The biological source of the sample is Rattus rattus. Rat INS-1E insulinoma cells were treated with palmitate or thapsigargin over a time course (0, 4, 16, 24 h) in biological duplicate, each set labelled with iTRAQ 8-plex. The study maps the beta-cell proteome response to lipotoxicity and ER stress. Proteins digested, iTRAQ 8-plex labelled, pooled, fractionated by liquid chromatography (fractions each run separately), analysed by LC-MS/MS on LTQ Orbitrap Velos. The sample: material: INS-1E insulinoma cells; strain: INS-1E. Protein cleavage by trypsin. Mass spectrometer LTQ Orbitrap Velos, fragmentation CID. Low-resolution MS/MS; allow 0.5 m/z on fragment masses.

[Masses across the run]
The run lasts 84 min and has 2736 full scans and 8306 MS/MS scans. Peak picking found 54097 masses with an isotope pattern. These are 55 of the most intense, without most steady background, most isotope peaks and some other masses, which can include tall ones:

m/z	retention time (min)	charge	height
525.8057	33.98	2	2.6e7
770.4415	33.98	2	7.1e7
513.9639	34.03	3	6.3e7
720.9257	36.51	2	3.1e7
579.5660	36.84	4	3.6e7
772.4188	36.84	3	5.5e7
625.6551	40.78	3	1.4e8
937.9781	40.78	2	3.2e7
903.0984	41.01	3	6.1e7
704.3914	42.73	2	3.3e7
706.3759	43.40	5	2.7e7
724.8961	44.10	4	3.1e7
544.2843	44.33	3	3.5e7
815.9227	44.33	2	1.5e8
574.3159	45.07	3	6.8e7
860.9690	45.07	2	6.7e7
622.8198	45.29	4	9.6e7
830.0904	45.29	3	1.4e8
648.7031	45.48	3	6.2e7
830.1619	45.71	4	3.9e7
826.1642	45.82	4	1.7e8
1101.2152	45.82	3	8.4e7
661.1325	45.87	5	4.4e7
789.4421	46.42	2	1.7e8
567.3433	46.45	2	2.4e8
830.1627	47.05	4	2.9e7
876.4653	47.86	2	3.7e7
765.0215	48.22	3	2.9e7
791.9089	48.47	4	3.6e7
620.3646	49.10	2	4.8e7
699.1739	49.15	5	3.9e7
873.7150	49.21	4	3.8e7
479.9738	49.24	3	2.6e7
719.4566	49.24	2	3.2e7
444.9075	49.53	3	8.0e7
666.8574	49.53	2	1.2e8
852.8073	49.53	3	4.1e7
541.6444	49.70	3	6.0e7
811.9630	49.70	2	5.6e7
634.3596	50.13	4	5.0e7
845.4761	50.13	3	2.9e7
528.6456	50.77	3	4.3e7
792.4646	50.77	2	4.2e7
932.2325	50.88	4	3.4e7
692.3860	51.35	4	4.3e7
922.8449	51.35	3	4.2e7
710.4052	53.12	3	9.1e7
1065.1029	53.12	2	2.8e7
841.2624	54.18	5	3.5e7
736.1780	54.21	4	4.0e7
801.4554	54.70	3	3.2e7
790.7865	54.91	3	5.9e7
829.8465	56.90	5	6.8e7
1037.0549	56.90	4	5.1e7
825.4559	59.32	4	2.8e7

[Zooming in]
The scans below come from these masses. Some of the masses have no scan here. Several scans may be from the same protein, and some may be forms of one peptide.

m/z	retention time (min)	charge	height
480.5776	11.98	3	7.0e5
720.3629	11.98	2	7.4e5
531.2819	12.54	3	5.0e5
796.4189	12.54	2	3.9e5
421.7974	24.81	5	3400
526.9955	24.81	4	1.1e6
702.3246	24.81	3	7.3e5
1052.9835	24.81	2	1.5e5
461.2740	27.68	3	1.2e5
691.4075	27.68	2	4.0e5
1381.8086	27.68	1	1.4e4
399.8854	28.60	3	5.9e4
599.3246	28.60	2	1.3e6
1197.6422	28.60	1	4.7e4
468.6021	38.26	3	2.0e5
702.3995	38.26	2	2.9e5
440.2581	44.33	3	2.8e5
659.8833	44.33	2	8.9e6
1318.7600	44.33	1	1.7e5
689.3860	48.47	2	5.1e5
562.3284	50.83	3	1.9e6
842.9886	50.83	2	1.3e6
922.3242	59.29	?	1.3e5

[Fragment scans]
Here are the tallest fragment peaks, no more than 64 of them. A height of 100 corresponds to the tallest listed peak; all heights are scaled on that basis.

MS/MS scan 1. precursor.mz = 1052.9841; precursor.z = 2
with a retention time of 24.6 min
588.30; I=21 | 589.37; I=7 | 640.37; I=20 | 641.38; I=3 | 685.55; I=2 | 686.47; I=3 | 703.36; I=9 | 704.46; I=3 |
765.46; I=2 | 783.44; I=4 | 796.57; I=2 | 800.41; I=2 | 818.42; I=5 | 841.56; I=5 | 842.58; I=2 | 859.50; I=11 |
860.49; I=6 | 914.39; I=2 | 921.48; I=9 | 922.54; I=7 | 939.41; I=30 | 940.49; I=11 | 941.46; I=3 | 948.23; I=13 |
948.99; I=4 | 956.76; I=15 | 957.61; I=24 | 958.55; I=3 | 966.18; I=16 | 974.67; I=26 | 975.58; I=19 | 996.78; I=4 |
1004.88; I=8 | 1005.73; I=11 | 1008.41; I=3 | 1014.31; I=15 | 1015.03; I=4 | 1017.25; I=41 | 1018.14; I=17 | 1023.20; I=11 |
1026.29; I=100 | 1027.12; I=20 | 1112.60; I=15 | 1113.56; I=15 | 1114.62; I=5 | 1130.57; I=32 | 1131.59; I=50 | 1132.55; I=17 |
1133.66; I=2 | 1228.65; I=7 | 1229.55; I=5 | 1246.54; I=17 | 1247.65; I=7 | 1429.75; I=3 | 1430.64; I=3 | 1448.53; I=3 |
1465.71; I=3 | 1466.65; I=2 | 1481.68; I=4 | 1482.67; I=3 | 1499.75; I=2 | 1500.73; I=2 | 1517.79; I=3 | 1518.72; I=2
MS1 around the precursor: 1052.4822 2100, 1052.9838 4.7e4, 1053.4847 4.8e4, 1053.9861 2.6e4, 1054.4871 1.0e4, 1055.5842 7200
Peak labels: [(588.30, "y4"), (703.36, "y5"), (859.50, "y6"), (974.67, "y7"), (1465.71, "y11"), (640.37, "b3"), (796.57, "b4"), (1131.59, "b7"), (1246.54, "b8"), (1517.79, "b10"), (966.18, "b13++"), (1228.65, "b8-H2O"), (1499.75, "b10-H2O"), (589.37, "y4 isotope"), (641.38, "b3 isotope"), (704.46, "y5 isotope"), (860.49, "y6 isotope"), (975.58, "y7 isotope"), (1132.55, "b7 isotope"), (1247.65, "b8 isotope"), (1466.65, "y11 isotope"), (1518.72, "b10 isotope")]
Best match: [+304.2054]-GYDRGYDDRDYYSR, probability 99%
From: Transformer-2 protein homolog beta (Tra2b, P62997, Rattus norvegicus)

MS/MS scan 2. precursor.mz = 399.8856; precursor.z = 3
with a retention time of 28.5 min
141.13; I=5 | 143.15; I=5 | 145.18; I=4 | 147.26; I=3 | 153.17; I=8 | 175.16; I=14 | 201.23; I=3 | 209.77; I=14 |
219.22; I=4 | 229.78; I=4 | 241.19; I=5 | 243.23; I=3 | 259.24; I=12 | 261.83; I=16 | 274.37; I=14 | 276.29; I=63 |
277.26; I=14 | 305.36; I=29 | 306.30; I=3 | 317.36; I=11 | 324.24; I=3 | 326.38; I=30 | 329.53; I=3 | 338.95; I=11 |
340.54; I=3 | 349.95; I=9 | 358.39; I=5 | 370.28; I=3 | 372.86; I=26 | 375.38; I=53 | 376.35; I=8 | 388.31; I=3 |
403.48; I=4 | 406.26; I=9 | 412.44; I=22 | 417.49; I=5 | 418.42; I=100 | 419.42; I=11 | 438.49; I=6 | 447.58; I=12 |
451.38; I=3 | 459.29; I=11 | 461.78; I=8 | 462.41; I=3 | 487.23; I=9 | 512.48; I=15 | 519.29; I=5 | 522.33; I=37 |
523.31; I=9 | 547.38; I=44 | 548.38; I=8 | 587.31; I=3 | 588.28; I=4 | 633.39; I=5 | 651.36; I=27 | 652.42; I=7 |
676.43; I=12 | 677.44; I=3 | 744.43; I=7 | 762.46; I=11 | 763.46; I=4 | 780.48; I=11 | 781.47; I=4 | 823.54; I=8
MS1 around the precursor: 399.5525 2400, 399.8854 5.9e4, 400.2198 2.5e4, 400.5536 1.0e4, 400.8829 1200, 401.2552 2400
Peak labels: [(175.16, "y1"), (276.29, "y2"), (375.38, "y3"), (522.33, "y4"), (261.83, "y4++"), (651.36, "y5"), (326.38, "y5++"), (780.48, "y6"), (418.42, "b1"), (547.38, "b2"), (274.37, "b2++"), (676.43, "b3"), (823.54, "b4"), (412.44, "b4++"), (461.78, "b5++"), (512.48, "b6++"), (259.24, "y2-NH3"), (633.39, "y5-H2O"), (317.36, "y5-H2O++"), (376.35, "y3 isotope"), (419.42, "b1 isotope"), (523.31, "y4 isotope"), (548.38, "b2 isotope"), (652.42, "y5 isotope"), (677.44, "b3 isotope"), (781.47, "y6 isotope")]
Best match: [+304.2054]-LEEM[+15.9949]VTR, probability 99%
From: Tumor susceptibility gene 101 protein (Tsg101, Q6IRE4, Rattus norvegicus)

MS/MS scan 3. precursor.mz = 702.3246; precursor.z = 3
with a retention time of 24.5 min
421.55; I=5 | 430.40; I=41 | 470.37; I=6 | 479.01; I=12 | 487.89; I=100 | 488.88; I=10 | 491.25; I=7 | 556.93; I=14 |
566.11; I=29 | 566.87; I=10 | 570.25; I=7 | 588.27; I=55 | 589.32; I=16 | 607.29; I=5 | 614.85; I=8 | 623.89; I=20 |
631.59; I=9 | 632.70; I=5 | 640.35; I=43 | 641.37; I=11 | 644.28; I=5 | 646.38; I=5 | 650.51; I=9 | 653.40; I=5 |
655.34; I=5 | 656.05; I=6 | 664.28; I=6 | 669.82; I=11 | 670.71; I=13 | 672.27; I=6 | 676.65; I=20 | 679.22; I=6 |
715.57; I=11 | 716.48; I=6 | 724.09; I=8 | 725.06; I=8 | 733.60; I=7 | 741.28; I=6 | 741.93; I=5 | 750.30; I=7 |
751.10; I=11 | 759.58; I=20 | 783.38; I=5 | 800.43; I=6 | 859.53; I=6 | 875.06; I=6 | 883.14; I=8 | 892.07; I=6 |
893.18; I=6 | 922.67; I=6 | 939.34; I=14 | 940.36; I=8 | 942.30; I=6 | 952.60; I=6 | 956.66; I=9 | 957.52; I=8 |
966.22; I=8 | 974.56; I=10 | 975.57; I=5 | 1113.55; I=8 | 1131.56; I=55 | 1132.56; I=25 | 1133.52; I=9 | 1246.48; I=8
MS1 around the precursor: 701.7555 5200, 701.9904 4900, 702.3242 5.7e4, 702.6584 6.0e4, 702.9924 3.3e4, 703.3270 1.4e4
Same neutral mass as scan 1, at another charge and at about the same time. The peaks in common include scan 1's b3, b7, b8, b13++, y4, y6 and y7.
Peak labels: [(588.27, "y4"), (859.53, "y6"), (430.40, "y6++"), (974.56, "y7"), (487.89, "y7++"), (655.34, "y10++"), (733.60, "y11++"), (640.35, "b3"), (1131.56, "b7"), (566.11, "b7++"), (1246.48, "b8"), (623.89, "b8++"), (759.58, "b10++"), (922.67, "b12++"), (966.22, "b13++"), (570.25, "y4-H2O"), (1113.55, "b7-H2O"), (589.32, "y4 isotope"), (641.37, "b3 isotope"), (975.57, "y7 isotope"), (1132.56, "b7 isotope")]
Best match: [+304.2054]-GYDRGYDDRDYYSR, probability 99%
From: Transformer-2 protein homolog beta (Tra2b, P62997, Rattus norvegicus)

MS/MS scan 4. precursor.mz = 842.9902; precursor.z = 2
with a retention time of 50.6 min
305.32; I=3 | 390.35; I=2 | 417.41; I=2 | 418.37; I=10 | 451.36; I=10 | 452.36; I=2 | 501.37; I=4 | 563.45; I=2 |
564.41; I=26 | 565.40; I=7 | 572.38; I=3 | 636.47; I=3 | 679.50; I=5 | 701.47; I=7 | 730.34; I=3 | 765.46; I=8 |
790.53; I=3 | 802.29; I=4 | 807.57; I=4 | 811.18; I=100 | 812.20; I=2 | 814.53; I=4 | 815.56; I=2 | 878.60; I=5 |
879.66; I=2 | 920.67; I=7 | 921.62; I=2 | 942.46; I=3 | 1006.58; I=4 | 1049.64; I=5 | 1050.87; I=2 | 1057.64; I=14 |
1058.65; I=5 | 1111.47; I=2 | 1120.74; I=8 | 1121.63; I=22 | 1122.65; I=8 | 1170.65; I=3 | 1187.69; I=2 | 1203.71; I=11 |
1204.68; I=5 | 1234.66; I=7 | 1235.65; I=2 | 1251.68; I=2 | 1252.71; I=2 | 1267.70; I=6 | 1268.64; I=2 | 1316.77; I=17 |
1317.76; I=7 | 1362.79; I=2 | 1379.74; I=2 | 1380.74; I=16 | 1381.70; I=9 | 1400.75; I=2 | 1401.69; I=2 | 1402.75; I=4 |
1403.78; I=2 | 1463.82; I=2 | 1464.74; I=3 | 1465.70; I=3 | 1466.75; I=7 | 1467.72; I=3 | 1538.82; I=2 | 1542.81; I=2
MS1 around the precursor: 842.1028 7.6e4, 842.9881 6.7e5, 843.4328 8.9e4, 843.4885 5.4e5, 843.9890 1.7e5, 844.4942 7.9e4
Peak labels: [(451.36, "y1"), (564.41, "y2"), (679.50, "y3"), (807.57, "y4"), (920.67, "y5"), (1049.64, "y6"), (1120.74, "y7"), (1267.70, "y8"), (418.37, "b1"), (565.40, "b2"), (636.47, "b3"), (765.46, "b4"), (878.60, "b5"), (1006.58, "b6"), (1121.63, "b7"), (1234.66, "b8"), (790.53, "y4-NH3"), (390.35, "a1"), (452.36, "y1 isotope"), (879.66, "b5 isotope"), (921.62, "y5 isotope"), (1122.65, "b7 isotope"), (1235.65, "b8 isotope"), (1268.64, "y8 isotope")]
Best match: [+304.2054]-LM[+15.9949]AEIQDLK[+304.2054], probability 99%
From: THO complex subunit 5 homolog (Thoc5, Q68FX7, Rattus norvegicus)

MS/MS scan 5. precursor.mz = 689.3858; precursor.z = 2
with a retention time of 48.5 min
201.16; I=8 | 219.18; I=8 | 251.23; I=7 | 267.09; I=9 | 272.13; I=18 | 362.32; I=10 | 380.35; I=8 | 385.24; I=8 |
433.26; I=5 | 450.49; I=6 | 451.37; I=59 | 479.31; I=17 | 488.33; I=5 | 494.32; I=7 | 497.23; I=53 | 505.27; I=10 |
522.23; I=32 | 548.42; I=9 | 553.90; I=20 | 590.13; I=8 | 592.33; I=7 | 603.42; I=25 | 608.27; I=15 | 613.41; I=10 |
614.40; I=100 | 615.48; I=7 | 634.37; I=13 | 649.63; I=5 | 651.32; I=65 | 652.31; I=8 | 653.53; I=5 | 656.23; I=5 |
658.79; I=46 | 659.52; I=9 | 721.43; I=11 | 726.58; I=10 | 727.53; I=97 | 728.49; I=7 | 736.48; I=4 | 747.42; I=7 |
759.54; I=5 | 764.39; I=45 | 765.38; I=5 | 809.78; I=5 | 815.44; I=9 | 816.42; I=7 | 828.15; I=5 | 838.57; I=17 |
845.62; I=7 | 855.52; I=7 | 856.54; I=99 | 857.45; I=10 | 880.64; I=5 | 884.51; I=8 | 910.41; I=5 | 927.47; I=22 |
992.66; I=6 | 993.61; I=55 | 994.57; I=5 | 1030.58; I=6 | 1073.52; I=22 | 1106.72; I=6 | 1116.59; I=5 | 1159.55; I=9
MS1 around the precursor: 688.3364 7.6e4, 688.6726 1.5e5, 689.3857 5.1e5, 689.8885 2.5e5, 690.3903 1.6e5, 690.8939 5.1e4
Peak labels: [(451.37, "y1"), (522.23, "y2"), (651.32, "y3"), (855.52, "y5"), (727.53, "b4"), (856.54, "b5"), (927.47, "b6"), (433.26, "y1-H2O"), (634.37, "y3-NH3"), (505.27, "b2-H2O or y2-NH3"), (838.57, "b5-H2O or y5-NH3"), (652.31, "y3 isotope"), (728.49, "b4 isotope"), (857.45, "b5 isotope")]
Best match: [+304.2054]-M[+15.9949]AGFEAK[+304.2054], probability 35% / other, probability 65%
From: Proteasome (Prosome, macropain) subunit, beta type 7 (Psmb7, A6JEU7, Rattus norvegicus), if the peptide is right

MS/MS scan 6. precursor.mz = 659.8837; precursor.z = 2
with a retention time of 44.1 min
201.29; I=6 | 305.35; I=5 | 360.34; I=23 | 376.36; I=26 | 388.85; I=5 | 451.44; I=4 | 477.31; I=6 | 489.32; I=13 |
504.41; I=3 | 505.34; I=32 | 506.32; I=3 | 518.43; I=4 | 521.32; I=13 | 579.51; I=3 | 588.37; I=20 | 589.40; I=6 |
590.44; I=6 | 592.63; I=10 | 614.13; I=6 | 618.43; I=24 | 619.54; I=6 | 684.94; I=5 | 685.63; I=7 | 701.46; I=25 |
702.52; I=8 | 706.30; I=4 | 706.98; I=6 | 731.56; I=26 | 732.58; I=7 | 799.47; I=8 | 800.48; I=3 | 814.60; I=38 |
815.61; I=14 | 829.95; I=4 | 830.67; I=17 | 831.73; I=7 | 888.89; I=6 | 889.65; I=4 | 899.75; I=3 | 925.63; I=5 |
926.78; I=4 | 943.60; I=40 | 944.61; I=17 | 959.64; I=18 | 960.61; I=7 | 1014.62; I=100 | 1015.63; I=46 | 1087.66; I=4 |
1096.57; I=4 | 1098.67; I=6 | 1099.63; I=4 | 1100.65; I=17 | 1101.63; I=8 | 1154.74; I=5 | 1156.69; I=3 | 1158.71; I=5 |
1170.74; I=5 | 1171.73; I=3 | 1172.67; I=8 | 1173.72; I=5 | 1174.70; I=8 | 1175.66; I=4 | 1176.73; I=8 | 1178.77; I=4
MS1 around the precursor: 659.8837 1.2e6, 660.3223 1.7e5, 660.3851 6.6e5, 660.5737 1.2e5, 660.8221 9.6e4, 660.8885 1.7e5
Peak labels: [(360.34, "y3"), (489.32, "y4"), (588.37, "y5"), (701.46, "y6"), (814.60, "y7"), (943.60, "y8"), (376.36, "b1"), (505.34, "b2"), (618.43, "b3"), (731.56, "b4"), (830.67, "b5"), (959.64, "b6"), (1087.66, "b7"), (925.63, "y8-H2O"), (477.31, "a2"), (506.32, "b2 isotope"), (589.40, "y5 isotope"), (619.54, "b3 isotope"), (702.52, "y6 isotope"), (732.58, "b4 isotope"), (815.61, "y7 isotope"), (831.73, "b5 isotope"), (944.61, "y8 isotope"), (960.61, "b6 isotope")]
Best match: [+304.2054]-AELLVEQGR, probability 99%
From: DNA repair protein RAD50 (Rad50, Q9JIL8, Rattus norvegicus)

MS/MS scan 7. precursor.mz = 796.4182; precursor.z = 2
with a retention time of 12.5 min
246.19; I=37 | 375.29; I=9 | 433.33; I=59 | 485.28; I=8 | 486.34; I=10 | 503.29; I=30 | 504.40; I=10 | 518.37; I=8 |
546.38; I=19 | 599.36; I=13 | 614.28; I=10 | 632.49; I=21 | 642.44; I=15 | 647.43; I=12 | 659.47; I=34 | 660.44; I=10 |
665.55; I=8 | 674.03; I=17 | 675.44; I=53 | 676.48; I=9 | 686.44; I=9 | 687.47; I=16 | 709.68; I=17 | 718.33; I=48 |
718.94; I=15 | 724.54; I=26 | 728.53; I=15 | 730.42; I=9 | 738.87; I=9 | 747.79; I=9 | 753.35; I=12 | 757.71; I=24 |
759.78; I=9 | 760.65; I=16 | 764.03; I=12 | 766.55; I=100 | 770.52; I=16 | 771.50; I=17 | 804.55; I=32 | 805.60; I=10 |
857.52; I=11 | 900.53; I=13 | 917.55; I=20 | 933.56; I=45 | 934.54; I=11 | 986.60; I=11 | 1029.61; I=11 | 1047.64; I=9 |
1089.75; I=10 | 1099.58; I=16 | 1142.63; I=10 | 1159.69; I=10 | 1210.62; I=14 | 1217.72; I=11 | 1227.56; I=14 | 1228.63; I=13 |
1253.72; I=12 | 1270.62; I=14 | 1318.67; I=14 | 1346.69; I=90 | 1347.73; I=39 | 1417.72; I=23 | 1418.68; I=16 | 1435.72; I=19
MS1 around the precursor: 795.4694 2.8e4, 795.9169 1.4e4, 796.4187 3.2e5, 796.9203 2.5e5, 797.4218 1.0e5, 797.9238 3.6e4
Peak labels: [(246.19, "y2"), (375.29, "y3"), (503.29, "y4"), (659.47, "y5"), (917.55, "y7"), (1159.69, "y9"), (433.33, "b1"), (546.38, "b2"), (675.44, "b3"), (804.55, "b4"), (933.56, "b5"), (1089.75, "b6"), (1217.72, "b7"), (1346.69, "b8"), (674.03, "b8++"), (1417.72, "b9"), (485.28, "y4-H2O"), (518.37, "a2"), (647.43, "a3"), (504.40, "y4 isotope"), (660.44, "y5 isotope"), (676.48, "b3 isotope"), (805.60, "b4 isotope"), (934.54, "b5 isotope"), (1347.73, "b8 isotope"), (1418.68, "b9 isotope")]
Best match: [+304.2054]-QLEEERQEAR, probability 99%
From: Trafficking protein particle complex subunit 9 (Trappc9, E9PU02, Rattus norvegicus)

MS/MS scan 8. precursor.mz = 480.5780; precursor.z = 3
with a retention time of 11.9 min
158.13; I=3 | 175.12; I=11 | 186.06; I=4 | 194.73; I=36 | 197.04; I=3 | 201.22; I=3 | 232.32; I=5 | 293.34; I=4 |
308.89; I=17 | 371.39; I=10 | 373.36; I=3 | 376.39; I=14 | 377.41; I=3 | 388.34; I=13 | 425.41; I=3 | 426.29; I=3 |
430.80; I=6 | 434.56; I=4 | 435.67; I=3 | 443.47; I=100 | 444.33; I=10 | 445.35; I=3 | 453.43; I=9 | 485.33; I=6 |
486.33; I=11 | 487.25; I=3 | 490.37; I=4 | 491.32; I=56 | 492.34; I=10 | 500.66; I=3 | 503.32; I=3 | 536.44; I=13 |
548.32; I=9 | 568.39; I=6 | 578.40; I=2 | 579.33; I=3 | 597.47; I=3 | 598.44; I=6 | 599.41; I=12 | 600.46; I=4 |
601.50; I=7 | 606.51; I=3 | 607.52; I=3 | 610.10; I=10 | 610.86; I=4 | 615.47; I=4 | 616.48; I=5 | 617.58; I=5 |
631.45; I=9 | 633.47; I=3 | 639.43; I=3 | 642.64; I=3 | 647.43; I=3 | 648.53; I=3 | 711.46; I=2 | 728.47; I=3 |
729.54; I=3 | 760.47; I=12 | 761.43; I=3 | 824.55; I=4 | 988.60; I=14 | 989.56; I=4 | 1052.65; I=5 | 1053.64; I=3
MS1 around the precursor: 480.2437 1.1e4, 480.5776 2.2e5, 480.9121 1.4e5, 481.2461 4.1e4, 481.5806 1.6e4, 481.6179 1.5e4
Peak labels: [(175.12, "y1"), (388.34, "y3"), (194.73, "y3++"), (503.32, "y4"), (616.48, "y5"), (308.89, "y5++"), (373.36, "y6++"), (376.39, "b1"), (491.32, "b2"), (548.32, "b3"), (824.55, "b5"), (1052.65, "b7"), (633.47, "b9++"), (158.13, "y1-NH3"), (485.33, "y4-H2O"), (486.33, "y4-NH3"), (599.41, "y5-NH3"), (377.41, "b1 isotope"), (487.25, "y4-NH3 isotope"), (492.34, "b2 isotope"), (600.46, "y5-NH3 isotope"), (1053.64, "b7 isotope")]
Best match: [+304.2054]-AN[+0.9840]GM[+15.9949]ELDGRR, probability 95%
From: Transformer-2 protein homolog beta (Tra2b, P62997, Rattus norvegicus)

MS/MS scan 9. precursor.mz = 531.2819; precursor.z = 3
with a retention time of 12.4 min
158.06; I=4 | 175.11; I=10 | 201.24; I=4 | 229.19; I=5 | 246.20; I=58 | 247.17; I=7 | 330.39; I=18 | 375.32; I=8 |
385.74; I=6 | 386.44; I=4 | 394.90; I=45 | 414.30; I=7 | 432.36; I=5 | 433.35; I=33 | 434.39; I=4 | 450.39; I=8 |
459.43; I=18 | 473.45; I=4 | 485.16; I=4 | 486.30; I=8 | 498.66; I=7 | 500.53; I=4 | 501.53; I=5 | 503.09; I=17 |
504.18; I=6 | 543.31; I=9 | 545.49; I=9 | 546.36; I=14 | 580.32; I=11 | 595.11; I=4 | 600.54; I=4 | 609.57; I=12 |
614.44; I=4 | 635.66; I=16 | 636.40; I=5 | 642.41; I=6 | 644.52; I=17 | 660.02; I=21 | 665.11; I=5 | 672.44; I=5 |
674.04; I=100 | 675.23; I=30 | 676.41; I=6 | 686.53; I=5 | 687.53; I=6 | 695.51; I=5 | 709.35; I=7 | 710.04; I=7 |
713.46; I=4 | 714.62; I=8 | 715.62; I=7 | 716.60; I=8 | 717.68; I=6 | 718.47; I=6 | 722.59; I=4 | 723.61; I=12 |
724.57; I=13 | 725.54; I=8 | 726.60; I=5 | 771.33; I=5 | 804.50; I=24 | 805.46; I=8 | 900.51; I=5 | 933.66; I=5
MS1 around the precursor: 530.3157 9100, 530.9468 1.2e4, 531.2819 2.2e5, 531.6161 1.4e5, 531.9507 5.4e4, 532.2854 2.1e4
Same neutral mass as scan 7, at another charge and at about the same time. The peaks in common include scan 7's b1, b2, b4, b5, b8++, y2, y3 and y4.
Peak labels: [(175.11, "y1"), (246.20, "y2"), (375.32, "y3"), (503.09, "y4"), (330.39, "y5++"), (394.90, "y6++"), (459.43, "y7++"), (580.32, "y9++"), (433.35, "b1"), (546.36, "b2"), (804.50, "b4"), (933.66, "b5"), (545.49, "b6++"), (609.57, "b7++"), (674.04, "b8++"), (709.35, "b9++"), (158.06, "y1-NH3"), (486.30, "y4-NH3"), (434.39, "b1 isotope"), (504.18, "y4 isotope"), (805.46, "b4 isotope")]
Best match: [+304.2054]-QLEEERQEAR, probability 99%
From: Trafficking protein particle complex subunit 9 (Trappc9, E9PU02, Rattus norvegicus)

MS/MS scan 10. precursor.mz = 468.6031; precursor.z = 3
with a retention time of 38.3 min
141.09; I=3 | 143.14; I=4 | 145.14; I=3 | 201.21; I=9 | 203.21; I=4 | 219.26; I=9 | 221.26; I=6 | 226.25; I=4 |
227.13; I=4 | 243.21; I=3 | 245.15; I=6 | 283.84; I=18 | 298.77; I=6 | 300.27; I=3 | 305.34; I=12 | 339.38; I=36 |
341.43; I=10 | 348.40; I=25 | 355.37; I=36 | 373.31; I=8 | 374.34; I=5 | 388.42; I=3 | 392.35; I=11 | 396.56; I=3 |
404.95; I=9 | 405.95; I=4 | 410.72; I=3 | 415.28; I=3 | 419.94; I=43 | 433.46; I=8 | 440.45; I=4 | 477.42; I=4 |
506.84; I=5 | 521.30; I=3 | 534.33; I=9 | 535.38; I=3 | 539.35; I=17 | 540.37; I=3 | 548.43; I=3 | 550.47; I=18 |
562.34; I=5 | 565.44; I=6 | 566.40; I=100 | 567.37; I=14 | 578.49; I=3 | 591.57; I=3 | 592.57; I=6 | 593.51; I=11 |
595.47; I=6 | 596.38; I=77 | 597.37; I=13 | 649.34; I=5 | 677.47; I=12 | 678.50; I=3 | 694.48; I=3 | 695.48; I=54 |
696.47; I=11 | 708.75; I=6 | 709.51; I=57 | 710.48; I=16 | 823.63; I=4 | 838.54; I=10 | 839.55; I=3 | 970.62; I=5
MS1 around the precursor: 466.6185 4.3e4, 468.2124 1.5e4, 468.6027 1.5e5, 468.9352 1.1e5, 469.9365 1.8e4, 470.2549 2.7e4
Peak labels: [(226.25, "y1++"), (566.40, "y2"), (283.84, "y2++"), (695.48, "y3"), (348.40, "y3++"), (404.95, "y4++"), (433.46, "y5++"), (506.84, "y6++"), (392.35, "b1"), (539.35, "b2"), (596.38, "b3"), (709.51, "b4"), (355.37, "b4++"), (838.54, "b5"), (419.94, "b5++"), (477.42, "b6++"), (548.43, "y2-H2O"), (677.47, "y3-H2O"), (578.49, "b3-H2O"), (540.37, "b2 isotope"), (567.37, "y2 isotope"), (597.37, "b3 isotope"), (696.47, "y3 isotope"), (710.48, "b4 isotope"), (839.55, "b5 isotope")]
Best match: [+304.2054]-SFGIEDK[+304.2054], probability 99%
From: DNA repair protein RAD50 (Rad50, Q9JIL8, Rattus norvegicus)

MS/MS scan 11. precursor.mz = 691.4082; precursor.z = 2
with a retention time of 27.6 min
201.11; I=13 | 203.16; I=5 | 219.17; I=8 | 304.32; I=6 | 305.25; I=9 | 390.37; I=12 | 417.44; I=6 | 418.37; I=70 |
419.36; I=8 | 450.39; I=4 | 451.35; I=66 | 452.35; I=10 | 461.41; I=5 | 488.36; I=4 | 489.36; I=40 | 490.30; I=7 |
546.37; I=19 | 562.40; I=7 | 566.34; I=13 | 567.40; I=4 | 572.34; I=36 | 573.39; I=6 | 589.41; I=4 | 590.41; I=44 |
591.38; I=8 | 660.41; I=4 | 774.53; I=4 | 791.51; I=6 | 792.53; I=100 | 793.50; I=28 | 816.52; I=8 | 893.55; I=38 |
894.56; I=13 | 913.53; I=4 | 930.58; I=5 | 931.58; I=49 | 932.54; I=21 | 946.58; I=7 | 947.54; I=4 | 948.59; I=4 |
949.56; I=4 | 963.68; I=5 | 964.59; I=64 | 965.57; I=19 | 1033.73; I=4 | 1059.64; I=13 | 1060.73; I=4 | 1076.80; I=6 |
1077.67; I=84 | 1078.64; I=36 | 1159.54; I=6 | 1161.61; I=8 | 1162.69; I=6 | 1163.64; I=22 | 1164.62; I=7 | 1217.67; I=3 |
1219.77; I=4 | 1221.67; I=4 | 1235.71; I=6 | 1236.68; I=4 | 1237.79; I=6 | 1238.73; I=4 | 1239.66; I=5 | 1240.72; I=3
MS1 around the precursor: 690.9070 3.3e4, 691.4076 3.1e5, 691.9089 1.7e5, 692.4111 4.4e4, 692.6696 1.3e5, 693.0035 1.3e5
Peak labels: [(451.35, "y1"), (566.34, "y2"), (792.53, "y4"), (893.55, "y5"), (964.59, "y6"), (418.37, "b1"), (489.36, "b2"), (590.41, "b3"), (816.52, "b5"), (931.58, "b6"), (774.53, "y4-H2O"), (946.58, "y6-H2O"), (572.34, "b3-H2O"), (913.53, "b6-H2O"), (390.37, "a1"), (461.41, "a2"), (562.40, "a3"), (419.36, "b1 isotope"), (452.35, "y1 isotope"), (490.30, "b2 isotope"), (567.40, "y2 isotope"), (591.38, "b3 isotope"), (793.50, "y4 isotope"), (894.56, "y5 isotope"), (932.54, "b6 isotope"), (965.57, "y6 isotope")]
Best match: [+304.2054]-LATPEDK[+304.2054], probability 85% / other, probability 15%
From: Septin-5 (Septin5, Q9JJM9, Rattus norvegicus) (or a close relative)

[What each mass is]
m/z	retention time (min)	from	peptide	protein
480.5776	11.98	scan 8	[+304.2054]-AN[+0.9840]GM[+15.9949]ELDGRR	Tra2b
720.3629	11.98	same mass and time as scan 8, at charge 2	[+304.2054]-AN[+0.9840]GM[+15.9949]ELDGRR	Tra2b
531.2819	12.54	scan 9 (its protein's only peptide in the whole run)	[+304.2054]-QLEEERQEAR	Trappc9 (rests on one peptide)
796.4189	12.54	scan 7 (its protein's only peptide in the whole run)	[+304.2054]-QLEEERQEAR	Trappc9 (rests on one peptide)
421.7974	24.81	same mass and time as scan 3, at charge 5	[+304.2054]-GYDRGYDDRDYYSR	Tra2b
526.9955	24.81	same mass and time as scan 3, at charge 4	[+304.2054]-GYDRGYDDRDYYSR	Tra2b
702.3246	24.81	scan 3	[+304.2054]-GYDRGYDDRDYYSR	Tra2b
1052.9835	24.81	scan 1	[+304.2054]-GYDRGYDDRDYYSR	Tra2b
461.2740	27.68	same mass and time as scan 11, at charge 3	[+304.2054]-LATPEDK[+304.2054]	Septin5 (or a close relative)
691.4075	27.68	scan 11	[+304.2054]-LATPEDK[+304.2054]	Septin5 (or a close relative)
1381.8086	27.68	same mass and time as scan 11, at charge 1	[+304.2054]-LATPEDK[+304.2054]	Septin5 (or a close relative)
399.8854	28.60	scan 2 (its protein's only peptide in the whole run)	[+304.2054]-LEEM[+15.9949]VTR	Tsg101 (rests on one peptide)
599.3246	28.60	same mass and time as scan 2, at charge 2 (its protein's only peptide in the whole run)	[+304.2054]-LEEM[+15.9949]VTR	Tsg101 (rests on one peptide)
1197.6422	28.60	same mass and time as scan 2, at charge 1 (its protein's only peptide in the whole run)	[+304.2054]-LEEM[+15.9949]VTR	Tsg101 (rests on one peptide)
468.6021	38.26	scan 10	[+304.2054]-SFGIEDK[+304.2054]	Rad50
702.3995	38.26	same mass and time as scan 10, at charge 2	[+304.2054]-SFGIEDK[+304.2054]	Rad50
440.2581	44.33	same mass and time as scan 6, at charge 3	[+304.2054]-AELLVEQGR	Rad50
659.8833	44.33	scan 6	[+304.2054]-AELLVEQGR	Rad50
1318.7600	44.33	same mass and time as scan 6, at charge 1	[+304.2054]-AELLVEQGR	Rad50
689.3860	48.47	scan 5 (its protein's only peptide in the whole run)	[+304.2054]-M[+15.9949]AGFEAK[+304.2054] (only a guess)	Psmb7, if the peptide is right (rests on one peptide)
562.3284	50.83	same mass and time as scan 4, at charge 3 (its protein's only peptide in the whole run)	[+304.2054]-LM[+15.9949]AEIQDLK[+304.2054]	Thoc5 (rests on one peptide)
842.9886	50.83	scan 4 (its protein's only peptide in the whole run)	[+304.2054]-LM[+15.9949]AEIQDLK[+304.2054]	Thoc5 (rests on one peptide)
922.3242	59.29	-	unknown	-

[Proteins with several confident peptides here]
- Scans 1, 3 and 8: 2 peptides of Transformer-2 protein homolog beta (Tra2b, P62997, Rattus norvegicus). These scans cover residues 179-188 and 225-238 of its 288 residues.
- Scans 6 and 10: 2 peptides of DNA repair protein RAD50 (Rad50, Q9JIL8, Rattus norvegicus). These scans cover residues 14-20 and 344-352 of its 1312 residues.